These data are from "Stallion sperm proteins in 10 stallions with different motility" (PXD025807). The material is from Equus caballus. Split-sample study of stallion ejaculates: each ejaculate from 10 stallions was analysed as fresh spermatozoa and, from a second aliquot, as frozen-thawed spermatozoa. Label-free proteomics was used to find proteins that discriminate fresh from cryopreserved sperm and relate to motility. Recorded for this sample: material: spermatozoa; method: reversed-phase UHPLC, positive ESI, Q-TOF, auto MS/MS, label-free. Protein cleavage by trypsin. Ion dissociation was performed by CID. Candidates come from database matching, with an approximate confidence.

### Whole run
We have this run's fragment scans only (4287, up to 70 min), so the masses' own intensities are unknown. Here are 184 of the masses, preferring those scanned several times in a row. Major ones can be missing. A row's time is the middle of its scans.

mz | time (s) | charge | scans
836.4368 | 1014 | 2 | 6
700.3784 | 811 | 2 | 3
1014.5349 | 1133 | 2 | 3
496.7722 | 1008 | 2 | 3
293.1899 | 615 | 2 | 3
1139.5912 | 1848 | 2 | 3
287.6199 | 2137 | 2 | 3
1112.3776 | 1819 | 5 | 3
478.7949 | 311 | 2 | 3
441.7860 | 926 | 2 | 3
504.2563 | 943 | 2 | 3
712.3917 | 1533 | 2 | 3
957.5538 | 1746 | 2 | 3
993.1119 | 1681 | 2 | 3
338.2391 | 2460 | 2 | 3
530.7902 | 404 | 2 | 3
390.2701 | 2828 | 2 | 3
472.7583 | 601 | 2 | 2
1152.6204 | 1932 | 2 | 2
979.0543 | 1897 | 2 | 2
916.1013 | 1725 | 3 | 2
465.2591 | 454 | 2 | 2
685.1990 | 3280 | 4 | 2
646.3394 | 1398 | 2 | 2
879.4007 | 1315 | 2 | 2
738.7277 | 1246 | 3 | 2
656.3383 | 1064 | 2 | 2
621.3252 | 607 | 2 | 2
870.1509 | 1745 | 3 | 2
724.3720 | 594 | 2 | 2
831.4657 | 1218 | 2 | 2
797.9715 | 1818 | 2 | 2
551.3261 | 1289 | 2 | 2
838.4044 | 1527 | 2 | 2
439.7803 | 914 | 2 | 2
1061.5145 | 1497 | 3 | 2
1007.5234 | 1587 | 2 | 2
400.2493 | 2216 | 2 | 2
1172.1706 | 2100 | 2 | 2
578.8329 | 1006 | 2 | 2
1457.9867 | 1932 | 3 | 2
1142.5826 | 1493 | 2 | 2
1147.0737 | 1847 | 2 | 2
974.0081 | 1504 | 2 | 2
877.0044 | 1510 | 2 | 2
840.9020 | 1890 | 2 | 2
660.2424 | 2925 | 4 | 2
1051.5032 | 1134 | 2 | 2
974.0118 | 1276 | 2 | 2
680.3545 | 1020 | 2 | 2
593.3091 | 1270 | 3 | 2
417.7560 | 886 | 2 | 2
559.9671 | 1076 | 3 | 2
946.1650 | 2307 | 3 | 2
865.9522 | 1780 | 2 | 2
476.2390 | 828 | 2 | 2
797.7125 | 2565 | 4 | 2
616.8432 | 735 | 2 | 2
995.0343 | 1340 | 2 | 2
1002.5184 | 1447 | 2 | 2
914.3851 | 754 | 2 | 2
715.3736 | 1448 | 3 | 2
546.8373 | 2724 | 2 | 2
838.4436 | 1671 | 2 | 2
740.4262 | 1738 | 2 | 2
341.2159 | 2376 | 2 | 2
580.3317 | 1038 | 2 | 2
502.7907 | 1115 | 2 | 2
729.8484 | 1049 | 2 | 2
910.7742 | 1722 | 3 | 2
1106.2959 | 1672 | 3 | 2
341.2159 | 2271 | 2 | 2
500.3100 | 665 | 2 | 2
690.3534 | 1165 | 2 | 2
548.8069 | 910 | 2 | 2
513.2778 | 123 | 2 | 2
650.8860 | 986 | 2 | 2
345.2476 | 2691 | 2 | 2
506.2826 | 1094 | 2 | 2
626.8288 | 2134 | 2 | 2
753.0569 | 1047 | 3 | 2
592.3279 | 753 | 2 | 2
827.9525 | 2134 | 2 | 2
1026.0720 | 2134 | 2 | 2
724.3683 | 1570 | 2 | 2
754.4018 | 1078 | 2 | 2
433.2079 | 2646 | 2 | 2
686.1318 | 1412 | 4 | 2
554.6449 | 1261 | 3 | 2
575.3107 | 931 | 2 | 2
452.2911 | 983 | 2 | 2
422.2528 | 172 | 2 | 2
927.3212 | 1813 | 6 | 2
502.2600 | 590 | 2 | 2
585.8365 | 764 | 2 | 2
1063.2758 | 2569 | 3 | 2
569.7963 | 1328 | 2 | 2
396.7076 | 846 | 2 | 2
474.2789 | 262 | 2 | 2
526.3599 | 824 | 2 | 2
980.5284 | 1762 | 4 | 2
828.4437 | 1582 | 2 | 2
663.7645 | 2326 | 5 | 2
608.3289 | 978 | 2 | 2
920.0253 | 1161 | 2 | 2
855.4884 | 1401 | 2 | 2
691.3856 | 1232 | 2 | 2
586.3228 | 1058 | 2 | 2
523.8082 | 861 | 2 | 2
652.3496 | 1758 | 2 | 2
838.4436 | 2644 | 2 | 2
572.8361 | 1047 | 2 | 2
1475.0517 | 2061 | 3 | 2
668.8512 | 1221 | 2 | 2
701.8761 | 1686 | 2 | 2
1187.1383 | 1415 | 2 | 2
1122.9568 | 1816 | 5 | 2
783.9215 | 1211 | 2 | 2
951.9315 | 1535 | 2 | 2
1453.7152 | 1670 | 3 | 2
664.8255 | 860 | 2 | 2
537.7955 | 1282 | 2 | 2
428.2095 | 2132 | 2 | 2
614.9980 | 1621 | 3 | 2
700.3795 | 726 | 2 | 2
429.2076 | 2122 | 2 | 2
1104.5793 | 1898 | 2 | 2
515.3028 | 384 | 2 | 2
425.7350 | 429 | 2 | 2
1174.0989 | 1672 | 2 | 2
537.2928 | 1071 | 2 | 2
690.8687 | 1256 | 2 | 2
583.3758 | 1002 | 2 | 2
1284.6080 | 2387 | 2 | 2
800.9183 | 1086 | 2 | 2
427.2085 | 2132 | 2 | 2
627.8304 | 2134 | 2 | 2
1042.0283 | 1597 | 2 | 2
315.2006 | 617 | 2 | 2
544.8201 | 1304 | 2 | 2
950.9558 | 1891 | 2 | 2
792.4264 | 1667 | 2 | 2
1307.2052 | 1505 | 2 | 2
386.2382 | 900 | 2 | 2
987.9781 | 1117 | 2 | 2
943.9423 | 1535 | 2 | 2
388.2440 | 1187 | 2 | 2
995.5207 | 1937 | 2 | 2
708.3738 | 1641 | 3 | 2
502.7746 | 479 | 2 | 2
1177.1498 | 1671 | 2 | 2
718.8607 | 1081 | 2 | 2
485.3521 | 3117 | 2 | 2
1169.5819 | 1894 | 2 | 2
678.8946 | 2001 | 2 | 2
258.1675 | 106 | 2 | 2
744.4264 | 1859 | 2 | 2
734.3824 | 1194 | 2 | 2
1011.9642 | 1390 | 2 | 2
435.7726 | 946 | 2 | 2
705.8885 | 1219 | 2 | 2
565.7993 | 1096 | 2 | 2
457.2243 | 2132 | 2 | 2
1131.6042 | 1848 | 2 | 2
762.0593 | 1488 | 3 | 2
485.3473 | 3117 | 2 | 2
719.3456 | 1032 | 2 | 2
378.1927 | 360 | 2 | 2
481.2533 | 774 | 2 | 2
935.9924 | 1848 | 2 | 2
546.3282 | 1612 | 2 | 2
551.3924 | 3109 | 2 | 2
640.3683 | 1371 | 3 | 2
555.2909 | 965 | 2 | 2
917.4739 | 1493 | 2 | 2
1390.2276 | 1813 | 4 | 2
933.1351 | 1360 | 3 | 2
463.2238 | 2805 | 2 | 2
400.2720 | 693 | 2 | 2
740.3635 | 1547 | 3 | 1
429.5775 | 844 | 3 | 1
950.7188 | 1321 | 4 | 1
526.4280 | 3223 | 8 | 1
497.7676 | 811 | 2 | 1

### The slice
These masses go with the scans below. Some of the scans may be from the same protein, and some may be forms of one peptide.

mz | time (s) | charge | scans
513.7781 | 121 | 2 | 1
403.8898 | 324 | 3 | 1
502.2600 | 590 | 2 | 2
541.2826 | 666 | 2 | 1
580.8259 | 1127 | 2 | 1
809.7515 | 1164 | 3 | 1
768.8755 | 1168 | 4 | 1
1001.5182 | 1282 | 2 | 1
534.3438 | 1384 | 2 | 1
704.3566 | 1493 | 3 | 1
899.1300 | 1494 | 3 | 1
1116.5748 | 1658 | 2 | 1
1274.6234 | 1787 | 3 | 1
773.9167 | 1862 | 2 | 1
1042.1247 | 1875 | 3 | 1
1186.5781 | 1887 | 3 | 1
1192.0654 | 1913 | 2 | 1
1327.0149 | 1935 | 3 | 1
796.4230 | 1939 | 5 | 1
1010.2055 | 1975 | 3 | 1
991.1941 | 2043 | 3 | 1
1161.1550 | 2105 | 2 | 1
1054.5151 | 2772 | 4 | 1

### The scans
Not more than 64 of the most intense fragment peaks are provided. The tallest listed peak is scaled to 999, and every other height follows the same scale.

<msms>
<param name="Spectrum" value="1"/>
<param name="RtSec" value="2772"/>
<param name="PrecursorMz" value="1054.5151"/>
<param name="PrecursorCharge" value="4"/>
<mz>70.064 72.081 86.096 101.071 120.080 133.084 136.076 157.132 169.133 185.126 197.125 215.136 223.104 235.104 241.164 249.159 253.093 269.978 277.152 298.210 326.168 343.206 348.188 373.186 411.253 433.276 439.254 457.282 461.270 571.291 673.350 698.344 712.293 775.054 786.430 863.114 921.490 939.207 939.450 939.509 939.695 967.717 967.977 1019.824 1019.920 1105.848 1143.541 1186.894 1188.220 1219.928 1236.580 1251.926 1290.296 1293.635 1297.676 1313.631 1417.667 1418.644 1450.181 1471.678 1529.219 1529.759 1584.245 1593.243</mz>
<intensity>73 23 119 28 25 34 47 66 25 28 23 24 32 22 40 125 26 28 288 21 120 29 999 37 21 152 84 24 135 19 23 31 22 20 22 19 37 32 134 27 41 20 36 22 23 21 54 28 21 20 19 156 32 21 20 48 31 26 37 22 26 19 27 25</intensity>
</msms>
Peak assignments: 457.28 [y4] | 921.49 [y8] | 1105.85 [y29+++] | 1143.54 [y30+++ +I] | 1251.93 [y33+++ +PVE] | 277.15 [b2 +IY] | 348.19 [b3 +A] | 461.27 [b4 +I] | 786.43 [b7 +PVE] | 1584.25 [y28-NH3++] | 249.16 [a2] | 433.28 [a4] | 157.13 [internal-AI-CO] | 169.13 [internal-PV-CO] | 185.13 [internal-AI] | 197.13 [internal-PV] | 235.10 [internal-YA] | 253.09 [internal-DH] | 326.17 [internal-PVE] | 373.19 [internal-IMQ] | 439.25 [internal-IPVE] | 698.34 [internal-PVEIMQ] | 70.06 [immonium P] | 72.08 [immonium V] | 86.10 [immonium L/I] | 101.07 [immonium Q] | 120.08 [immonium F] | 136.08 [immonium Y]
Possible identities: {"IYAIPVEIMQGTGEELFDHIVSC(+57.02)ISDFLDYMGIKGPR selected as M+1": "15%", "IYAIPVEIMQ(+0.98)GTGEELFDHIVSC(+57.02)ISDFLDYMGIKGPR": "15%"}

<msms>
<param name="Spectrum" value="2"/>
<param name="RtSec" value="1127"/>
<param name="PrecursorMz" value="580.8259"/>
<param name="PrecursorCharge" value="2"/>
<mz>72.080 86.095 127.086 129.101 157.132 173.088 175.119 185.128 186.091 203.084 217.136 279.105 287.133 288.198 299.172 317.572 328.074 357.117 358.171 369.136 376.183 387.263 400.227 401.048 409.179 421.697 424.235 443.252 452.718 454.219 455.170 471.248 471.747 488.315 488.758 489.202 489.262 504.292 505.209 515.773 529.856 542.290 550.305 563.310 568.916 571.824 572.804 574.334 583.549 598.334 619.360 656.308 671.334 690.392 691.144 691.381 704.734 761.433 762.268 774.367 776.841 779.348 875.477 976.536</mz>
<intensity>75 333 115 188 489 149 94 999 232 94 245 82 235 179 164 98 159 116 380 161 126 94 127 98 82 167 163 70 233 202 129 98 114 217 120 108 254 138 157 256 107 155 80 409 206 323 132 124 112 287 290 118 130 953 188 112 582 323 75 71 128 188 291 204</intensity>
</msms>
Peak assignments: 175.12 [y1 +R] | 288.20 [y2 +L] | 488.32 [y4 +TV] | 619.36 [y5 +M] | 690.39 [y6 +A] | 761.43 [y7 +A] | 875.48 [y8 +N] | 976.54 [y9 +T] | 488.76 [y9++] | 185.13 [b2 +LA] | 400.23 [b4 +TN] | 471.25 [b5 +A] | 542.29 [b6 +A] | 774.37 [b8 +MT] | 515.77 [y10-NH3++] | 656.31 [b7-NH3] | 157.13 [a2] | 571.82 [prec-H2O++] | 203.08 [internal-AM] | 287.13 [internal-ATN] | 358.17 [internal-ATNA] | 72.08 [immonium V] | 86.10 [immonium L/I]
Possible identities: {"LATNAAMTVLR": "99%"}

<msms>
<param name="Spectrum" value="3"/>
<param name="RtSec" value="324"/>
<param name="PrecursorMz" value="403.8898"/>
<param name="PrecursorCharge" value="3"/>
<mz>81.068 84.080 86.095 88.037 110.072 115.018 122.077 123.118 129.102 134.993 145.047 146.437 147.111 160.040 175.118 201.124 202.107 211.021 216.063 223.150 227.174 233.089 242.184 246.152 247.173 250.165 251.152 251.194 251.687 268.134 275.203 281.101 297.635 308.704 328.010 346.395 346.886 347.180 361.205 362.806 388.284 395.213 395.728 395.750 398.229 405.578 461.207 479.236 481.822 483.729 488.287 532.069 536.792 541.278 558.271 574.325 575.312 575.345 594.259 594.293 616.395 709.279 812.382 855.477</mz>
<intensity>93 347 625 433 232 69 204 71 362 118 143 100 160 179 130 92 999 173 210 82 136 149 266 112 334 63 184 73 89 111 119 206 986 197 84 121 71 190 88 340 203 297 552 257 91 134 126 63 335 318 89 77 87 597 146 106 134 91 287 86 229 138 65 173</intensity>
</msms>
Peak assignments: 147.11 [y1 +K] | 275.20 [y2 +K] | 251.19 [y4++ +IL] | 616.40 [y5 +D] | 308.70 [y5++] | 251.15 [b2 +HL] | 479.24 [b4 +NN] | 594.26 [b5 +D] | 297.64 [b5++] | 709.28 [b6 +D] | 129.10 [y1-H2O] | 347.18 [b3-H2O] | 84.08 [immonium K-NH3] | 86.10 [immonium L/I] | 110.07 [immonium H]
Possible identities: {"HLNNDDILKK": "99%"}

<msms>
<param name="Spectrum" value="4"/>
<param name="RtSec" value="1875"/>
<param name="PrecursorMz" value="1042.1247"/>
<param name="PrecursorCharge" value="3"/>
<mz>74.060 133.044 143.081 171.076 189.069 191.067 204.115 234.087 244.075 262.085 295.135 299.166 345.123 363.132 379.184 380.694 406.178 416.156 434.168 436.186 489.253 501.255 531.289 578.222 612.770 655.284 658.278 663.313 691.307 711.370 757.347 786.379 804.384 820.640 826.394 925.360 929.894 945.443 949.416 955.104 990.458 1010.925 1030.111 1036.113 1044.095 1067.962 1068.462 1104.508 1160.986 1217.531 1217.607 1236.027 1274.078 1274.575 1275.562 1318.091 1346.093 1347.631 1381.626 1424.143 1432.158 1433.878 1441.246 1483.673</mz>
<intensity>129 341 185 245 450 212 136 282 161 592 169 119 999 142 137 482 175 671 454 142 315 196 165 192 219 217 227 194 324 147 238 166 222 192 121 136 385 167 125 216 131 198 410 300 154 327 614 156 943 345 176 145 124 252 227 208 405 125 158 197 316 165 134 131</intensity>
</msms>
Peak assignments: 489.25 [y4] | 380.69 [y6++ +RD] | 612.77 [y10++] | 1010.93 [y16++] | 1067.96 [y17++ +N] | 1160.99 [y18++ +W] | 1217.53 [y19++ +L] | 1274.08 [y20++ +L] | 1346.09 [y22++ +GS] | 1381.63 [y23++ +A] | 1432.16 [y24++ +T] | 262.09 [b2 +C(+57.02)T] | 363.13 [b3 +T] | 434.17 [b4 +A] | 578.22 [b6 +GS] | 691.31 [b7 +L] | 804.38 [b8 +L] | 990.46 [b9 +W] | 1104.51 [b10 +N] | 244.08 [b2-H2O] | 345.12 [b3-H2O] | 416.16 [b4-H2O] | 786.38 [b8-H2O] | 133.04 [a1] | 234.09 [a2] | 663.31 [a7] | 1036.11 [prec-H2O+++] | 74.06 [immonium T] | 1068.46 [y17++ iso1] | 1274.58 [y20++ iso1]
Possible identities: {"C(+57.02)TTAGSLLWNYWC(+57.02)SVTADYDRDGAWR": "90%"}

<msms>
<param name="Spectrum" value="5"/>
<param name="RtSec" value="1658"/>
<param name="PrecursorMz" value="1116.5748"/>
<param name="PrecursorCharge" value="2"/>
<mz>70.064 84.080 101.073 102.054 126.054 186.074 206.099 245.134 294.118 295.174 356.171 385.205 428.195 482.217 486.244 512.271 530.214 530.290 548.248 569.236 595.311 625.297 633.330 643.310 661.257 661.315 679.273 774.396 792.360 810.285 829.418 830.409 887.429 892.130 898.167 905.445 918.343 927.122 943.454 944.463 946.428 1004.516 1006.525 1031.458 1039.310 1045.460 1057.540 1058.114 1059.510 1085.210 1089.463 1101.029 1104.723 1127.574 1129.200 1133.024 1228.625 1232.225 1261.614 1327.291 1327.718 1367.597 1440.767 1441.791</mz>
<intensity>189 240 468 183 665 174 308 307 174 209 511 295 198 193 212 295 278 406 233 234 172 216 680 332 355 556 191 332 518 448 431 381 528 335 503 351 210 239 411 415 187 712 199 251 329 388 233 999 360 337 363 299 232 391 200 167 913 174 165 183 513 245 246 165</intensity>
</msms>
Peak assignments: 482.22 [y4] | 595.31 [y5 +I] | 829.42 [y7 +PH] | 943.45 [y8 +N] | 1127.57 [y10 +AL] | 1228.63 [y11 +T] | 1327.72 [y12 +V] | 1440.77 [y13 +L] | 245.13 [b2 +LM] | 548.25 [b5 +SES] | 661.32 [b6 +L] | 792.36 [b7 +M] | 905.45 [b8 +L] | 1004.52 [b9 +V] | 643.31 [b6-H2O] | 887.43 [b8-H2O] | 633.33 [a6] | 70.06 [immonium P] | 84.08 [immonium K-NH3] | 102.05 [immonium E] | 944.46 [y8 iso1]
Possible identities: {"LMSESLMLVTALNPHIGYDK": "99%"}

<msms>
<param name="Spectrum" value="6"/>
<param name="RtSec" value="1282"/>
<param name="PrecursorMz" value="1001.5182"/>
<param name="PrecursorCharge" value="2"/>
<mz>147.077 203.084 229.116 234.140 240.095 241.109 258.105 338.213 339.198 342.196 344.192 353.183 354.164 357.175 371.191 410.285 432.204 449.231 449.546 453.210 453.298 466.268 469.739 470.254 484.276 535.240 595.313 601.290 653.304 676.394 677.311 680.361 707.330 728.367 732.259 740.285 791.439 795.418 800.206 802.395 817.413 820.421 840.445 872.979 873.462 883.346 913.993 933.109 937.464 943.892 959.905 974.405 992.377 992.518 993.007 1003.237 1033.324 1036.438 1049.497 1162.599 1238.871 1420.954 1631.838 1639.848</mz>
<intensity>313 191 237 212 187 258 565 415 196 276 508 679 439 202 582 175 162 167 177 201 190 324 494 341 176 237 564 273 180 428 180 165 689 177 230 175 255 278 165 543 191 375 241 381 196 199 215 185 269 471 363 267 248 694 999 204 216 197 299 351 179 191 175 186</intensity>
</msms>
Peak assignments: 449.23 [y4] | 676.39 [y6 +KV] | 791.44 [y7 +D] | 1049.50 [y9 +EE] | 1162.60 [y10 +I] | 1631.84 [y14] | 872.98 [y15++ +L] | 258.11 [b2 +EQ] | 371.19 [b3 +L] | 484.28 [b4 +I] | 840.45 [b7 +ENL] | 344.19 [y3-H2O] | 432.20 [y4-NH3] | 240.10 [b2-H2O] | 353.18 [b3-H2O] | 354.16 [b3-NH3] | 466.27 [b4-H2O] | 595.31 [b5-H2O] | 992.52 [prec-H2O++] | 993.01 [prec-NH3++] | 357.18 [internal-IEN]
Possible identities: {"EQLIENLIEEDKVSQSK": "99%"}

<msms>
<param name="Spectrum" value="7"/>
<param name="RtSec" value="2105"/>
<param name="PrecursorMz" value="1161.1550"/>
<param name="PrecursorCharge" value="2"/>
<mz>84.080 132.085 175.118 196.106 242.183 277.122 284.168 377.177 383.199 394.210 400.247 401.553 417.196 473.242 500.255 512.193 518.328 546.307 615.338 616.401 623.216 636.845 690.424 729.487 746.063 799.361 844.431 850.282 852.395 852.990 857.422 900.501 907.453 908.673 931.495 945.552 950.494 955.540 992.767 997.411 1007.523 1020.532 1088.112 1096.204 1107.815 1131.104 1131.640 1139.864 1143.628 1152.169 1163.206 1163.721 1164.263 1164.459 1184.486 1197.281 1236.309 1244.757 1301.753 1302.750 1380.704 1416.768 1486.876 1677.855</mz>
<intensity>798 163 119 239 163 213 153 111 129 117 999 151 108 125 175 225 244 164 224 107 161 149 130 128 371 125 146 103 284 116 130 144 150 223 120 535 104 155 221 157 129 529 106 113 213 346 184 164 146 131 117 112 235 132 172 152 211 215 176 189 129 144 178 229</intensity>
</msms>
Peak assignments: 616.40 [y6] | 729.49 [y7 +L] | 945.55 [y9 +TD] | 1131.64 [y11 +SV] | 1244.76 [y12 +L] | 1301.75 [y13 +G] | 242.18 [b2 +LK] | 907.45 [b8] | 1020.53 [b9 +I] | 931.50 [b18++] | 1088.11 [b21++ +SIL] | 844.43 [b16-H2O++] | 1152.17 [prec-H2O++] | 84.08 [immonium K-NH3] | 1302.75 [y13 iso1]
Possible identities: {"LKGYTSWAIGLSVTDLVGSILK": "90%"}

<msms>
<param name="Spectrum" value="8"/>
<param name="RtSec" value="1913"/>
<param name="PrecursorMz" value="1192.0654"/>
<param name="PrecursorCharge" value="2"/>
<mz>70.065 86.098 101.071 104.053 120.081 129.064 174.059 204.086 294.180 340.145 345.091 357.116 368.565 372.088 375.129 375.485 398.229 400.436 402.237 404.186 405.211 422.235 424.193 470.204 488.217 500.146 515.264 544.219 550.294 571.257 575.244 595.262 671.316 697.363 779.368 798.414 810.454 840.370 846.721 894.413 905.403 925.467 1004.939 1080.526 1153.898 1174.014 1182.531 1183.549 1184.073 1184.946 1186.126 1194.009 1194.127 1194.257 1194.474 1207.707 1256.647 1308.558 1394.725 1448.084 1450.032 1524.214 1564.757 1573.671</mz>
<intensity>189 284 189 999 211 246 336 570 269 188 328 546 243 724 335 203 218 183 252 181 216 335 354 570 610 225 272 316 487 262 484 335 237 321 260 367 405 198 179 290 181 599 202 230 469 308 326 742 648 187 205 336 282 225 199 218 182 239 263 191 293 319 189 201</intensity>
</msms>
Peak assignments: 294.18 [y2 +FK] | 422.24 [y3 +Q] | 550.29 [y4 +Q] | 697.36 [y5 +F] | 810.45 [y6 +L] | 925.47 [y7 +D] | 1256.65 [y10 +FAL] | 174.06 [b1 +(+42.01)-M] | 375.13 [b3 +NS] | 488.22 [b4 +L] | 575.24 [b5 +S] | 1573.67 [b14] | 405.21 [y3-NH3] | 357.12 [b3-H2O] | 470.20 [b4-H2O] | 1183.55 [prec-NH3++] | 424.19 [internal-ANTH] | 86.10 [immonium L/I] | 101.07 [immonium Q] | 104.05 [immonium M] | 120.08 [immonium F]
Possible identities: {"(+42.01)-MNSLSEANTHFALDLFQQFK": "99%"}

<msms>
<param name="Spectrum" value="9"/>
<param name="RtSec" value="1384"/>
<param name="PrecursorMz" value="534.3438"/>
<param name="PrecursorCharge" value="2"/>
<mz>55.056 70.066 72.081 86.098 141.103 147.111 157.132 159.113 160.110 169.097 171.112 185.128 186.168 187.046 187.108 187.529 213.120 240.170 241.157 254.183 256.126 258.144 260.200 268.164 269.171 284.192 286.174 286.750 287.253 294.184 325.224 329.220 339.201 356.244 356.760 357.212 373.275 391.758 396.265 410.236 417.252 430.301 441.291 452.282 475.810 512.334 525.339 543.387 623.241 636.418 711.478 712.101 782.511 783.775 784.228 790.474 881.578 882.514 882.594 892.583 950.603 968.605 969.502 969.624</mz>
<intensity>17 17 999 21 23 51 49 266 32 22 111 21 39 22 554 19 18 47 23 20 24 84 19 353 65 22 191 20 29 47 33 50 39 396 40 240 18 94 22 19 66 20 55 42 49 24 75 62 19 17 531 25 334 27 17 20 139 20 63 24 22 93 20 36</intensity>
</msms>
Peak assignments: 147.11 [y1 +K] | 260.20 [y2 +I] | 373.28 [y3 +L] | 430.30 [y4 +G] | 543.39 [y5 +L] | 711.48 [y7 +PA] | 356.24 [y7++] | 782.51 [y8 +A] | 391.76 [y8++] | 881.58 [y9 +V] | 441.29 [y9++] | 968.61 [y10 +S] | 187.11 [b2 +VS] | 286.17 [b3 +V] | 357.21 [b4 +A] | 950.60 [y10-H2O] | 475.81 [y10-H2O++] | 169.10 [b2-H2O] | 268.16 [b3-H2O] | 339.20 [b4-H2O] | 790.47 [b9-H2O] | 159.11 [a2] | 329.22 [a4] | 525.34 [prec-H2O++] | 157.13 [internal-AL-CO] | 171.11 [internal-VA] | 185.13 [internal-AL] | 258.14 [internal-SVA] | 452.28 [internal-PALGL] | 70.07 [immonium P] | 72.08 [immonium V] | 86.10 [immonium L/I]
Possible identities: {"VSVAPALGLIK": "99%"}

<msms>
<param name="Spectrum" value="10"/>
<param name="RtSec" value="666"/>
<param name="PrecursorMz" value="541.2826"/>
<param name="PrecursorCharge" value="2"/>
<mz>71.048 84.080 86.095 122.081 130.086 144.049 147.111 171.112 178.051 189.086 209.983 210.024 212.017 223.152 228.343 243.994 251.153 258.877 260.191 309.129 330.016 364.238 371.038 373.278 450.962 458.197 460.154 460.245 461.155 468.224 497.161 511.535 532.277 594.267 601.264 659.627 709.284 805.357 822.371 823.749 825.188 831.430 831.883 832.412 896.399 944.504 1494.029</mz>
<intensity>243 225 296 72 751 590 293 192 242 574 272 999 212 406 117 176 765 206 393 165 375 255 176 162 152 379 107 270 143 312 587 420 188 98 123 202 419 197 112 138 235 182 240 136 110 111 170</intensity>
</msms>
Compared with scan 3, the neutral mass is about 128.10 Da lighter. Recurring here: scan 3's b2, b5, b6 and y1.
Peak assignments: 147.11 [y1 +K] | 373.28 [y3 +IL] | 831.43 [y7] | 944.50 [y8 +L] | 251.15 [b2 +HL] | 594.27 [b5 +NND] | 709.28 [b6 +D] | 822.37 [b7 +I] | 468.22 [b8++ +L] | 130.09 [y1-NH3] | 805.36 [b7-NH3] | 223.15 [a2] | 532.28 [prec-H2O++] | 84.08 [immonium K-NH3] | 86.10 [immonium L/I]
Possible identities: {"HLNNDDILK": "99%"}

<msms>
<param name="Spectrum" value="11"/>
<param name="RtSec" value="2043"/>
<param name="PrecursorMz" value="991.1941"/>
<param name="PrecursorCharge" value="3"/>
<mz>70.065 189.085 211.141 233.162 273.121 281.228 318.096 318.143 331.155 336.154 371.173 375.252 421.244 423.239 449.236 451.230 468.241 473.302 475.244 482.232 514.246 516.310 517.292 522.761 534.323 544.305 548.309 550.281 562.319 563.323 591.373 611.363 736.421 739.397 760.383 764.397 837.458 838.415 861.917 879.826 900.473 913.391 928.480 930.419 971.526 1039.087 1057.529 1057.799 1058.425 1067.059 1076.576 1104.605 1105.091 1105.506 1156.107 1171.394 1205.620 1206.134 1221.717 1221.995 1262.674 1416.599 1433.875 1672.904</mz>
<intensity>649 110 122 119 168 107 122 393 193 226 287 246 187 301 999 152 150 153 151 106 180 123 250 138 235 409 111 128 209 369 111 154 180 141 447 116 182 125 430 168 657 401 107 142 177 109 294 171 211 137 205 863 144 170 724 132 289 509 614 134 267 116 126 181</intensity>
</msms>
Peak assignments: 468.24 [y4] | 1104.61 [y21++] | 1156.11 [y22++ +C] | 1205.62 [y23++ +V] | 189.09 [b2 +ST] | 336.15 [b3 +F] | 449.24 [b4 +I] | 562.32 [b5 +L] | 764.40 [b7 +VC] | 563.32 [y5-H2O] | 1067.06 [y20-H2O++] | 318.14 [b3-H2O] | 544.31 [b5-H2O] | 900.47 [b9-H2O] | 421.24 [a4] | 534.32 [a5] | 371.17 [internal-CGPL] | 70.07 [immonium P]
Possible identities: {"STFILVCGPLALIQTAAHPNLETLGYTK": "90%"}

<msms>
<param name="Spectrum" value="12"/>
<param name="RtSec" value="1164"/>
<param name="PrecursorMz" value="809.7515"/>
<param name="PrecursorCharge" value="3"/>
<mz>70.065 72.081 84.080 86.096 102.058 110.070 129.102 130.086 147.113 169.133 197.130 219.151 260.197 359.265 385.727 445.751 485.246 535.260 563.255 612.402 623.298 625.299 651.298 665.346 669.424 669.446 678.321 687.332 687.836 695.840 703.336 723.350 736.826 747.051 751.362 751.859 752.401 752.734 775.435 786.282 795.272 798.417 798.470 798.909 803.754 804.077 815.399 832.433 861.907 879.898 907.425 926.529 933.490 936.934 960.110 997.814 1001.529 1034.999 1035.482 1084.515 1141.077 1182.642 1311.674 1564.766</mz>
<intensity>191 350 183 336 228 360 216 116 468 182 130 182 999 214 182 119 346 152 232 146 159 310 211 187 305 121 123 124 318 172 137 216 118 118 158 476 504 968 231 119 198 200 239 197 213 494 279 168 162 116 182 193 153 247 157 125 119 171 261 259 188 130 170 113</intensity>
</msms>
Peak assignments: 147.11 [y1 +K] | 260.20 [y2 +L] | 359.27 [y3 +V] | 612.40 [y6 +GPV] | 669.42 [y7 +G] | 798.47 [y8 +E] | 926.53 [y9 +Q] | 1182.64 [y11 +QQ] | 1311.67 [y12 +E] | 798.42 [y14++ +HF] | 1001.53 [y18++] | 752.40 [y21+++ +GPV] | 563.26 [b6] | 832.43 [b9 +GVI] | 485.25 [b10++ +H] | 623.30 [b12++ +FE] | 687.33 [b13++ +Q] | 751.36 [b14++ +Q] | 815.40 [b15++ +Q] | 879.90 [b16++ +E] | 936.93 [b18++ +GG] | 1035.00 [b20++ +PV] | 1084.52 [b21++ +V] | 1141.08 [b22++ +L] | 129.10 [y1-H2O] | 130.09 [y1-NH3] | 678.32 [b13-H2O++] | 535.26 [a6] | 803.75 [prec-H2O+++] | 804.08 [prec-NH3+++] | 169.13 [internal-PV-CO] | 197.13 [internal-PV] | 70.07 [immonium P] | 72.08 [immonium V] | 84.08 [immonium K-NH3] | 86.10 [immonium L/I] | 110.07 [immonium H] | 752.73 [y21+++ iso1]
Possible identities: {"GDGPVHGVIHFEQQQEGGPVVLK": "99%"}

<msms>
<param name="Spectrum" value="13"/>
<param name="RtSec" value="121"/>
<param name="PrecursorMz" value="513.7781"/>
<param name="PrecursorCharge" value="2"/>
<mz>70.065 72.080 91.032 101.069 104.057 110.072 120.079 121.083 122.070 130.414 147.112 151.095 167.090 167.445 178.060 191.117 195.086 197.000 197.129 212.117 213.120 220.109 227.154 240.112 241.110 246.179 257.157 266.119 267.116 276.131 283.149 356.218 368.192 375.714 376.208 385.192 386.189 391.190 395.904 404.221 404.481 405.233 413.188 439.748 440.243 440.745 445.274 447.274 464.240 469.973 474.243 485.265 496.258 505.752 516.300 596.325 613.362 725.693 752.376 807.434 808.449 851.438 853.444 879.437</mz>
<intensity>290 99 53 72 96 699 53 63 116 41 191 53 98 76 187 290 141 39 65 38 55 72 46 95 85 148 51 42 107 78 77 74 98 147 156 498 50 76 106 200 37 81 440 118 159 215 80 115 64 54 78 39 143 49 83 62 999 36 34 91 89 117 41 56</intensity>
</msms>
Peak assignments: none
Possible identities: unknown

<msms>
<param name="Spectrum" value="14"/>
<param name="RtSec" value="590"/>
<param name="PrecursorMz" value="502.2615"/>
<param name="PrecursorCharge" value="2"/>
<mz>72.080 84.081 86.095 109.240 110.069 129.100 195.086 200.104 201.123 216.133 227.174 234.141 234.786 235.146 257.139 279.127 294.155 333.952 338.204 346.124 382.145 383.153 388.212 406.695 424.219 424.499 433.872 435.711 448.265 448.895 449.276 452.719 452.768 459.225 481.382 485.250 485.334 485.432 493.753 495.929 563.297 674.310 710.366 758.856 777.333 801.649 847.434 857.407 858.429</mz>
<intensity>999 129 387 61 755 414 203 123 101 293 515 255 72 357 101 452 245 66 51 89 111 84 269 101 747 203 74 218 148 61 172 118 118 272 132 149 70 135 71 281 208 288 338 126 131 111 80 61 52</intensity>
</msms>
Peak assignments: 234.14 [y2 +SK] | 448.27 [y4 +TL] | 563.30 [y5 +D] | 710.37 [y6 +F] | 847.43 [y7 +H] | 424.22 [y7++] | 452.72 [y8++ +G] | 294.16 [b3 +VGH] | 857.41 [b8] | 216.13 [y2-H2O] | 129.10 [a2] | 493.75 [prec-NH3++] | 195.09 [internal-GH] | 201.12 [internal-LS] | 72.08 [immonium V] | 84.08 [immonium K-NH3] | 86.10 [immonium L/I] | 110.07 [immonium H]
Possible identities: {"VGHFDTLSK": "98%"}

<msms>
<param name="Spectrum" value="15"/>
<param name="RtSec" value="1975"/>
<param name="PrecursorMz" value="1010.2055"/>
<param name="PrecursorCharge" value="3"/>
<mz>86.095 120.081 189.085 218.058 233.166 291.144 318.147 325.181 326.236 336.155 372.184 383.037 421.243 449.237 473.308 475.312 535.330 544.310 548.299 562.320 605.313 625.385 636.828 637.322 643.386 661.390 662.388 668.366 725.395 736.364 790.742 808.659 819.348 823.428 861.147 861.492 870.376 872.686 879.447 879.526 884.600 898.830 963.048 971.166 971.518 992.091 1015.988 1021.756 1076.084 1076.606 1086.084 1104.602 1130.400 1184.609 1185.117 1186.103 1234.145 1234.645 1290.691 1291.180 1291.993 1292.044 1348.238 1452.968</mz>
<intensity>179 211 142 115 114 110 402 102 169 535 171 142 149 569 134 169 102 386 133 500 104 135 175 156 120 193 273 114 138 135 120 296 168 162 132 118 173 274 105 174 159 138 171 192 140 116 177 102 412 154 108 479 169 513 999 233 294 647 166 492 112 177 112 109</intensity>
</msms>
Against scan 11, this peptide measures about 57.03 Da heavier. The peaks in common include that scan's b2, b3, b4, b5 and y21++. Shifted by that mass, divided by the ion's charge: scan 11's y22++ to 1184.61, y23++ to 1234.15.
Peak assignments: 636.83 [y11++] | 1076.08 [y20++] | 1104.60 [y21++ +G] | 1184.61 [y22++ +C(+57.02)] | 1234.15 [y23++ +V] | 1290.69 [y24++ +L] | 189.09 [b2 +ST] | 336.16 [b3 +F] | 449.24 [b4 +I] | 562.32 [b5 +L] | 661.39 [b6 +V] | 318.15 [b3-H2O] | 544.31 [b5-H2O] | 643.39 [b6-H2O] | 421.24 [a4] | 372.18 [internal-QTAA] | 473.31 [internal-FILV] | 86.10 [immonium L/I] | 120.08 [immonium F] | 1185.12 [y22++ iso1] | 1234.65 [y23++ iso1]
Possible identities: {"STFILVC(+57.02)GPLALIQTAAHPNLETLGYTK": "90%"}

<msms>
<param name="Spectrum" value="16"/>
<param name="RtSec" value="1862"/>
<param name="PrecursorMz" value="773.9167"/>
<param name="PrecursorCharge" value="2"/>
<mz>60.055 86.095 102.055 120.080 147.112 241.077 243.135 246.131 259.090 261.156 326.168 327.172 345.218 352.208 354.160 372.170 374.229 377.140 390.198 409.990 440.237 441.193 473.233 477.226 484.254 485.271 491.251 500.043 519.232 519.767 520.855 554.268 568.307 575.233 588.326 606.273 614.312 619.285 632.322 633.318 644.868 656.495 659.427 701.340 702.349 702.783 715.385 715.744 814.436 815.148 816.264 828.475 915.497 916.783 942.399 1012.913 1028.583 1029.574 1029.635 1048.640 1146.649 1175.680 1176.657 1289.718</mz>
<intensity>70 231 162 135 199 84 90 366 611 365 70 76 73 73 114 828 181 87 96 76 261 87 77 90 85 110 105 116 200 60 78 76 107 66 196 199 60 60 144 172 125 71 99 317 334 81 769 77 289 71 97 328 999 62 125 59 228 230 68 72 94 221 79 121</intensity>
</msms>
Peak assignments: 345.22 [y3 +LGR] | 715.39 [y6 +PC(+57.02)I] | 828.48 [y7 +I] | 915.50 [y8 +S] | 1028.58 [y9 +L] | 588.33 [y10++ +F] | 644.87 [y11++ +I] | 259.09 [b2 +EE] | 372.17 [b3 +I] | 519.23 [b4 +F] | 632.32 [b5 +L] | 241.08 [b2-H2O] | 354.16 [b3-H2O] | 614.31 [b5-H2O] | 701.34 [b6-H2O] | 814.44 [b7-H2O] | 102.06 [a1] | 261.16 [internal-IF] | 390.20 [internal-EIF] | 484.25 [internal-IPC(+57.02)I] | 86.10 [immonium L/I] | 120.08 [immonium F]
Possible identities: {"EEIFLSIPC(+57.02)ILGR": "99%"}

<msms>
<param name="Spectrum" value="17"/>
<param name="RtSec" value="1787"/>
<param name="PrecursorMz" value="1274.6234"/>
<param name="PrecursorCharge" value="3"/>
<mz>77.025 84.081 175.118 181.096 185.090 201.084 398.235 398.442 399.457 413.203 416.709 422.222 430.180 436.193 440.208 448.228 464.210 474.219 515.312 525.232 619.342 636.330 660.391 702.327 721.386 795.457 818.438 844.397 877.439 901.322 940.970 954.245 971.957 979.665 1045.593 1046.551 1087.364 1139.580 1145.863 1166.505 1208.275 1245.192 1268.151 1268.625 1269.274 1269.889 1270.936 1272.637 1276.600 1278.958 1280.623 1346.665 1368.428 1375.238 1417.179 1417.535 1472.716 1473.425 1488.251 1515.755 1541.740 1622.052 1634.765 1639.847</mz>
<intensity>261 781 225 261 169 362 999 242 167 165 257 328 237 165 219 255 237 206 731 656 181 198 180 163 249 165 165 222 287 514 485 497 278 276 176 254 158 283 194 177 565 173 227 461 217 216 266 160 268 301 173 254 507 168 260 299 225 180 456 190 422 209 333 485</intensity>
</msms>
Peak assignments: 175.12 [y1 +R] | 448.23 [y3 +SW] | 940.97 [y16++] | 1272.64 [y22++] | 201.08 [b2 +AE] | 1280.62 [b22++] | 1472.72 [b26++] | 1268.63 [prec-H2O+++] | 84.08 [immonium K-NH3]
Possible identities: {"AEKSEEYAEQLHVQLADKDLYVAEALSTLESWR": "60%"}

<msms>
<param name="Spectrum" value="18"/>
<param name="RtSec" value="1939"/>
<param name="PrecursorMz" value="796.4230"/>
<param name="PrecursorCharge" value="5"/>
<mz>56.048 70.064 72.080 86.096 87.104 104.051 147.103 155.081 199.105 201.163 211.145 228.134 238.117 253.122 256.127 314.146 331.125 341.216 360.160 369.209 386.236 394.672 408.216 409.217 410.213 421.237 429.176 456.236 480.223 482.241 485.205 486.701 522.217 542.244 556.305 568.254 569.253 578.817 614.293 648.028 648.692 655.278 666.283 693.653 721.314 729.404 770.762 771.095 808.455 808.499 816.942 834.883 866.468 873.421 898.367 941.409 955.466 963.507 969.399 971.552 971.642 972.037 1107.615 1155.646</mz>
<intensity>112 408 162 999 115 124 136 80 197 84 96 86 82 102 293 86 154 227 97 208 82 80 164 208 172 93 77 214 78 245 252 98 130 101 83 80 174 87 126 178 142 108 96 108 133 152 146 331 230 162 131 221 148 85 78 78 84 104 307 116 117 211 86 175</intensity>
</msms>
Peak assignments: 729.40 [y6] | 816.94 [y14++] | 866.47 [y15++ +V] | 971.55 [y17++ +PI] | 648.03 [y17+++] | 1155.65 [y21++] | 770.76 [y21+++] | 808.46 [y22+++ +L] | 568.25 [b5] | 655.28 [b6 +S] | 898.37 [b8 +DQ] | 969.40 [b9 +A] | 485.21 [b9++] | 721.31 [b13++] | 834.88 [b15++ +NL] | 941.41 [a9] | 199.11 [internal-PT] | 228.13 [internal-LN] | 238.12 [internal-PTG-H2O] | 256.13 [internal-PTG] | 331.13 [internal-SDQ] | 341.22 [internal-LNL] | 369.21 [internal-LPTG] | 70.06 [immonium P] | 72.08 [immonium V] | 86.10 [immonium L/I] | 104.05 [immonium M] | 771.10 [y21+++ iso1]
Possible identities: {"HLEGMSDQAIMDLNLPTGIPIVYELDAALKPTKPMR": "90%"}

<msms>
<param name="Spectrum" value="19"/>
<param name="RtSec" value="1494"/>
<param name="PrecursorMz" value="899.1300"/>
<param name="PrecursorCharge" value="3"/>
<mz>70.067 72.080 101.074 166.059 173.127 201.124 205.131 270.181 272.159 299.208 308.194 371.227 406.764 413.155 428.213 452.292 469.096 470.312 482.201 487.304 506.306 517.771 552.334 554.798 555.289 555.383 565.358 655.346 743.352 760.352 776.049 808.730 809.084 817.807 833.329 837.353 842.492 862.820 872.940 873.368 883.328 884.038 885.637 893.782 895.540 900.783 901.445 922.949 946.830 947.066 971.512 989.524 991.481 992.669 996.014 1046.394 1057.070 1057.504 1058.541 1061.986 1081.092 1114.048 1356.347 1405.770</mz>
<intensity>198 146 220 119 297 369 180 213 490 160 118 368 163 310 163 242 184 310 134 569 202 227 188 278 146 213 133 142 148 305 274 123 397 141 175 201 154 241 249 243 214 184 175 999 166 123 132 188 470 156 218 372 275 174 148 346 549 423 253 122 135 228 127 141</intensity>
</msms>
Peak assignments: 487.30 [y5] | 842.49 [y8 +QQV] | 971.51 [y9 +E] | 554.80 [y10++ +H] | 922.95 [y16++] | 201.12 [b2 +SL] | 272.16 [b3 +A] | 371.23 [b4 +V] | 991.48 [b17++] | 452.29 [b5-H2O] | 173.13 [a2] | 270.18 [internal-AVV] | 72.08 [immonium V]
Possible identities: {"SLAVVLMHSYTWAQHEQQVGALAR": "90%"}

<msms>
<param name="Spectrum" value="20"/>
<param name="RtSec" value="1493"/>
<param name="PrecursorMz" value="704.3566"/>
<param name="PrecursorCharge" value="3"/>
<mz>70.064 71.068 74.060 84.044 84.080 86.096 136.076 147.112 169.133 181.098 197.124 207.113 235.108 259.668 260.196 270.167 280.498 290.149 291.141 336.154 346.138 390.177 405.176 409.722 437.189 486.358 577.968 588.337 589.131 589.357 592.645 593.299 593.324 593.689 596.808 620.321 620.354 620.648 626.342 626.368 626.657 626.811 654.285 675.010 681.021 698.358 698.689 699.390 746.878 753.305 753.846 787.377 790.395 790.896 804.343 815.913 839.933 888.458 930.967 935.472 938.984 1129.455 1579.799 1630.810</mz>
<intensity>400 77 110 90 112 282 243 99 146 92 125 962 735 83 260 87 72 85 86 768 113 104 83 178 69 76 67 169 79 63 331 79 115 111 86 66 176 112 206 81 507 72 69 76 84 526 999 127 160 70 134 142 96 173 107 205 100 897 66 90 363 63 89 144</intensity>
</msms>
Peak assignments: 147.11 [y1 +K] | 74.06 [y1++] | 260.20 [y2 +I] | 486.36 [y4 +LI] | 588.34 [y10++] | 746.88 [y13++ +SDD] | 1579.80 [y14 +S] | 790.40 [y14++] | 839.93 [y15++ +V] | 888.46 [y16++ +P] | 592.65 [y16+++] | 938.98 [y17++ +T] | 235.11 [b2 +AY] | 336.15 [b3 +T] | 804.34 [b15-H2O++] | 207.11 [a2] | 698.36 [prec-H2O+++] | 698.69 [prec-NH3+++] | 70.06 [immonium P] | 84.08 [immonium K-NH3] | 86.10 [immonium L/I] | 136.08 [immonium Y] | 71.07 [immonium P iso1] | 790.90 [y14++ iso1]
Possible identities: {"AYTPVSSDDDRGFVDLIIK": "99%"}

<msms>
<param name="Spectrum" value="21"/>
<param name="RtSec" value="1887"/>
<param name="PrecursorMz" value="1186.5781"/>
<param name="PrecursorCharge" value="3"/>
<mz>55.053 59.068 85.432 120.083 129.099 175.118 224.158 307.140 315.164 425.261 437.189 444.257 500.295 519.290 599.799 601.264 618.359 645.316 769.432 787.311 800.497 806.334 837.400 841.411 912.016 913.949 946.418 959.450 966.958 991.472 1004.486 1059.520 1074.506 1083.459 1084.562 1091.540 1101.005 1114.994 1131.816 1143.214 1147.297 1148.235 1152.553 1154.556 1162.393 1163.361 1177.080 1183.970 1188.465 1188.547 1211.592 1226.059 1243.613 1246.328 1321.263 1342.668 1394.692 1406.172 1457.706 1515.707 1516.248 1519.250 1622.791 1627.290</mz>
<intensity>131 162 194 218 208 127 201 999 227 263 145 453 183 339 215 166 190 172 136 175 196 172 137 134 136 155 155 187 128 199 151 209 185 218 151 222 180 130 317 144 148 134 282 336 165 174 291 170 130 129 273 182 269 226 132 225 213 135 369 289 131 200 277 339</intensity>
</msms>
Peak assignments: 307.14 [y2 +C(+57.02)K] | 519.29 [y4 +LV] | 618.36 [y5 +V] | 1457.71 [y25++] | 1148.24 [y30+++] | 315.16 [b3 +DKA] | 966.96 [b17++] | 1152.55 [b21++] | 1226.06 [b22++ +F] | 120.08 [immonium F]
Possible identities: {"DKATIDQIFQDLDADKDGQVSFNEFVVLVC(+57.02)K": "90%"}

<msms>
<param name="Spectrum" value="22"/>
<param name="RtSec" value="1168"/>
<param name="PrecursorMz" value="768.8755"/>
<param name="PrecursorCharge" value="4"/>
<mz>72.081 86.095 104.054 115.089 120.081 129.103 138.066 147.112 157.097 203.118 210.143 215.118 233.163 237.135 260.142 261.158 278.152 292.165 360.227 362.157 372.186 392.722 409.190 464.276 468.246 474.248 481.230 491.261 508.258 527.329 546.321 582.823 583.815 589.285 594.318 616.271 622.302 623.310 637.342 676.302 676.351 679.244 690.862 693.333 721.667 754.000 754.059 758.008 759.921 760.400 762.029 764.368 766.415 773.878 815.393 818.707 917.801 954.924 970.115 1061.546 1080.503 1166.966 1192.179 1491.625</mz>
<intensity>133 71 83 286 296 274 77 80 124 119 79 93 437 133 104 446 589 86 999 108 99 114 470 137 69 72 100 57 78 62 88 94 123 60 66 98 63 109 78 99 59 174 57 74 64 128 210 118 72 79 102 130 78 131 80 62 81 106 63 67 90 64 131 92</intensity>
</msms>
Peak assignments: 147.11 [y1 +K] | 582.82 [y11++] | 237.14 [b2 +HV] | 409.19 [b4 +GD] | 693.33 [b7 +LGN] | 954.92 [b19++] | 129.10 [y1-H2O] | 474.25 [y5-NH3] | 773.88 [y15-H2O++] | 676.30 [b7-NH3] | 764.37 [prec-H2O++++] | 72.08 [immonium V] | 86.10 [immonium L/I] | 104.05 [immonium M]
Possible identities: {"HVGDLGNVTADEN(+0.98)GKADVDMKDSVISLSGK": "20%", "HVGDLGNVTADENGKADVDMKDSVISLSGK selected as M+1": "5%"}

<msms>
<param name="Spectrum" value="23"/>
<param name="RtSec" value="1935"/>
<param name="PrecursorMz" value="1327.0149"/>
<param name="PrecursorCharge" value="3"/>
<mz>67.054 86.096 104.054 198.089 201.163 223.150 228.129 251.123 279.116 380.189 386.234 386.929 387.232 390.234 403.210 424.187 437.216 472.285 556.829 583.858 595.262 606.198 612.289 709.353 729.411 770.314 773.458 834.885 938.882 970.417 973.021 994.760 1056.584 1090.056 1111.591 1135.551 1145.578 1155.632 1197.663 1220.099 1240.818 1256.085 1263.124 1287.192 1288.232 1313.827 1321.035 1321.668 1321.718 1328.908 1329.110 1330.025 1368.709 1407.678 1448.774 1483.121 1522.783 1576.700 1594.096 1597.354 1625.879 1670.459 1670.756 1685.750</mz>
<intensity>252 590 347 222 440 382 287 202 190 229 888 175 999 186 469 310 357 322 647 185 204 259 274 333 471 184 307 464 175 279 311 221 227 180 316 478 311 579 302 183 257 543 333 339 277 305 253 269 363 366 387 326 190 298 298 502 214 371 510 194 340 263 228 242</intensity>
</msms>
Peak assignments: 403.21 [y3 +PMR] | 729.41 [y6 +PTK] | 556.83 [y10++] | 1056.58 [y19++] | 1155.63 [y21++ +PT] | 1448.77 [y26++] | 380.19 [b3 +HLE] | 437.22 [b4 +G] | 770.31 [b7 +MSD] | 834.89 [b15++] | 223.15 [a2] | 1321.04 [prec-NH3+++] | 86.10 [immonium L/I] | 104.05 [immonium M]
Possible identities: {"HLEGMSDQAIMDLNLPTGIPIVYELDAALKPTKPMR selected as M+1": "80%"}

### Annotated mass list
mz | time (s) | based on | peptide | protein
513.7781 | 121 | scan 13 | unlabelled | -
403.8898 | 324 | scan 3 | HLNNDDILKK | SPESP1
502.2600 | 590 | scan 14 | VGHFDTLSK | S100A12
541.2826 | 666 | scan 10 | HLNNDDILK | SPESP1
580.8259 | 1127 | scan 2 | LATNAAMTVLR | CCT8
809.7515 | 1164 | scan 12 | GDGPVHGVIHFEQQQEGGPVVLK | SOD1
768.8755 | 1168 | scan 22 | HVGDLGNVTADEN(+0.98)GKADVDMKDSVISLSGK (only a guess) | SOD1, if the peptide is right
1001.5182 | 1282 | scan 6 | EQLIENLIEEDKVSQSK | LDHC
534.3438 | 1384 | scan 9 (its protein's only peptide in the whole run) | VSVAPALGLIK | Jacalin-type lectin domain-containing protein (A0A3Q2I8J7) (rests on one peptide)
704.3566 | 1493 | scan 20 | AYTPVSSDDDRGFVDLIIK | CYB5R2
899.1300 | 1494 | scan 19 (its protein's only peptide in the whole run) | SLAVVLMHSYTWAQHEQQVGALAR | OPLAH (rests on one peptide)
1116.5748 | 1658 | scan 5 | LMSESLMLVTALNPHIGYDK | Fumarate hydratase, mitochondrial (A0A9L0TAV2)
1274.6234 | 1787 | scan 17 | AEKSEEYAEQLHVQLADKDLYVAEALSTLESWR (uncertain) | ODF2, if the peptide is right
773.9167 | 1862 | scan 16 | EEIFLSIPC(+57.02)ILGR | LDHC
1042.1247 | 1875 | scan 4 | C(+57.02)TTAGSLLWNYWC(+57.02)SVTADYDRDGAWR | Fibronectin type-II domain-containing protein (A0A3Q2I063)
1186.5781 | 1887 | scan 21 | DKATIDQIFQDLDADKDGQVSFNEFVVLVC(+57.02)K | S100A12
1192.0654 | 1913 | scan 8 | (+42.01)-MNSLSEANTHFALDLFQQFK | a variant or close relative of Serpin domain-containing protein (A0A5F5PZN6)
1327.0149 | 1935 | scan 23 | HLEGMSDQAIMDLNLPTGIPIVYELDAALKPTKPMR selected as M+1 (uncertain) | PGAM2, if the peptide is right
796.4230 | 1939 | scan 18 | HLEGMSDQAIMDLNLPTGIPIVYELDAALKPTKPMR | PGAM2
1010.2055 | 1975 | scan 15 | STFILVC(+57.02)GPLALIQTAAHPNLETLGYTK | CYB5R2
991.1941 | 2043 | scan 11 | STFILVCGPLALIQTAAHPNLETLGYTK | CYB5R2
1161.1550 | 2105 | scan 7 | LKGYTSWAIGLSVTDLVGSILK | LDHC
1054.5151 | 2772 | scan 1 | IYAIPVEIMQGTGEELFDHIVSC(+57.02)ISDFLDYMGIKGPR selected as M+1 (only a guess) | HK1, if the peptide is right

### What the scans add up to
- Scans 3 and 10: 2 peptides of Sperm equatorial segment protein 1 (SPESP1, A0A3Q2HFA8). These scans cover residues 209-218 of its 355 residues.
- Scans 6, 7 and 16: 3 peptides of L-lactate dehydrogenase (LDHC, A0A5F5PIH4). These scans cover residues 6-22, 244-265 and 285-297 of its 332 residues.
- Scans 11, 15 and 20: 2 peptides of NADH-cytochrome b5 reductase (CYB5R2, A0A9L0TM57). These scans cover residues 97-115 and 272-299 of its 305 residues.
- Scans 14 and 21: 2 peptides of Protein S100 (S100A12, F6Z230). These scans cover residues 22-30 and 50-80 of its 114 residues.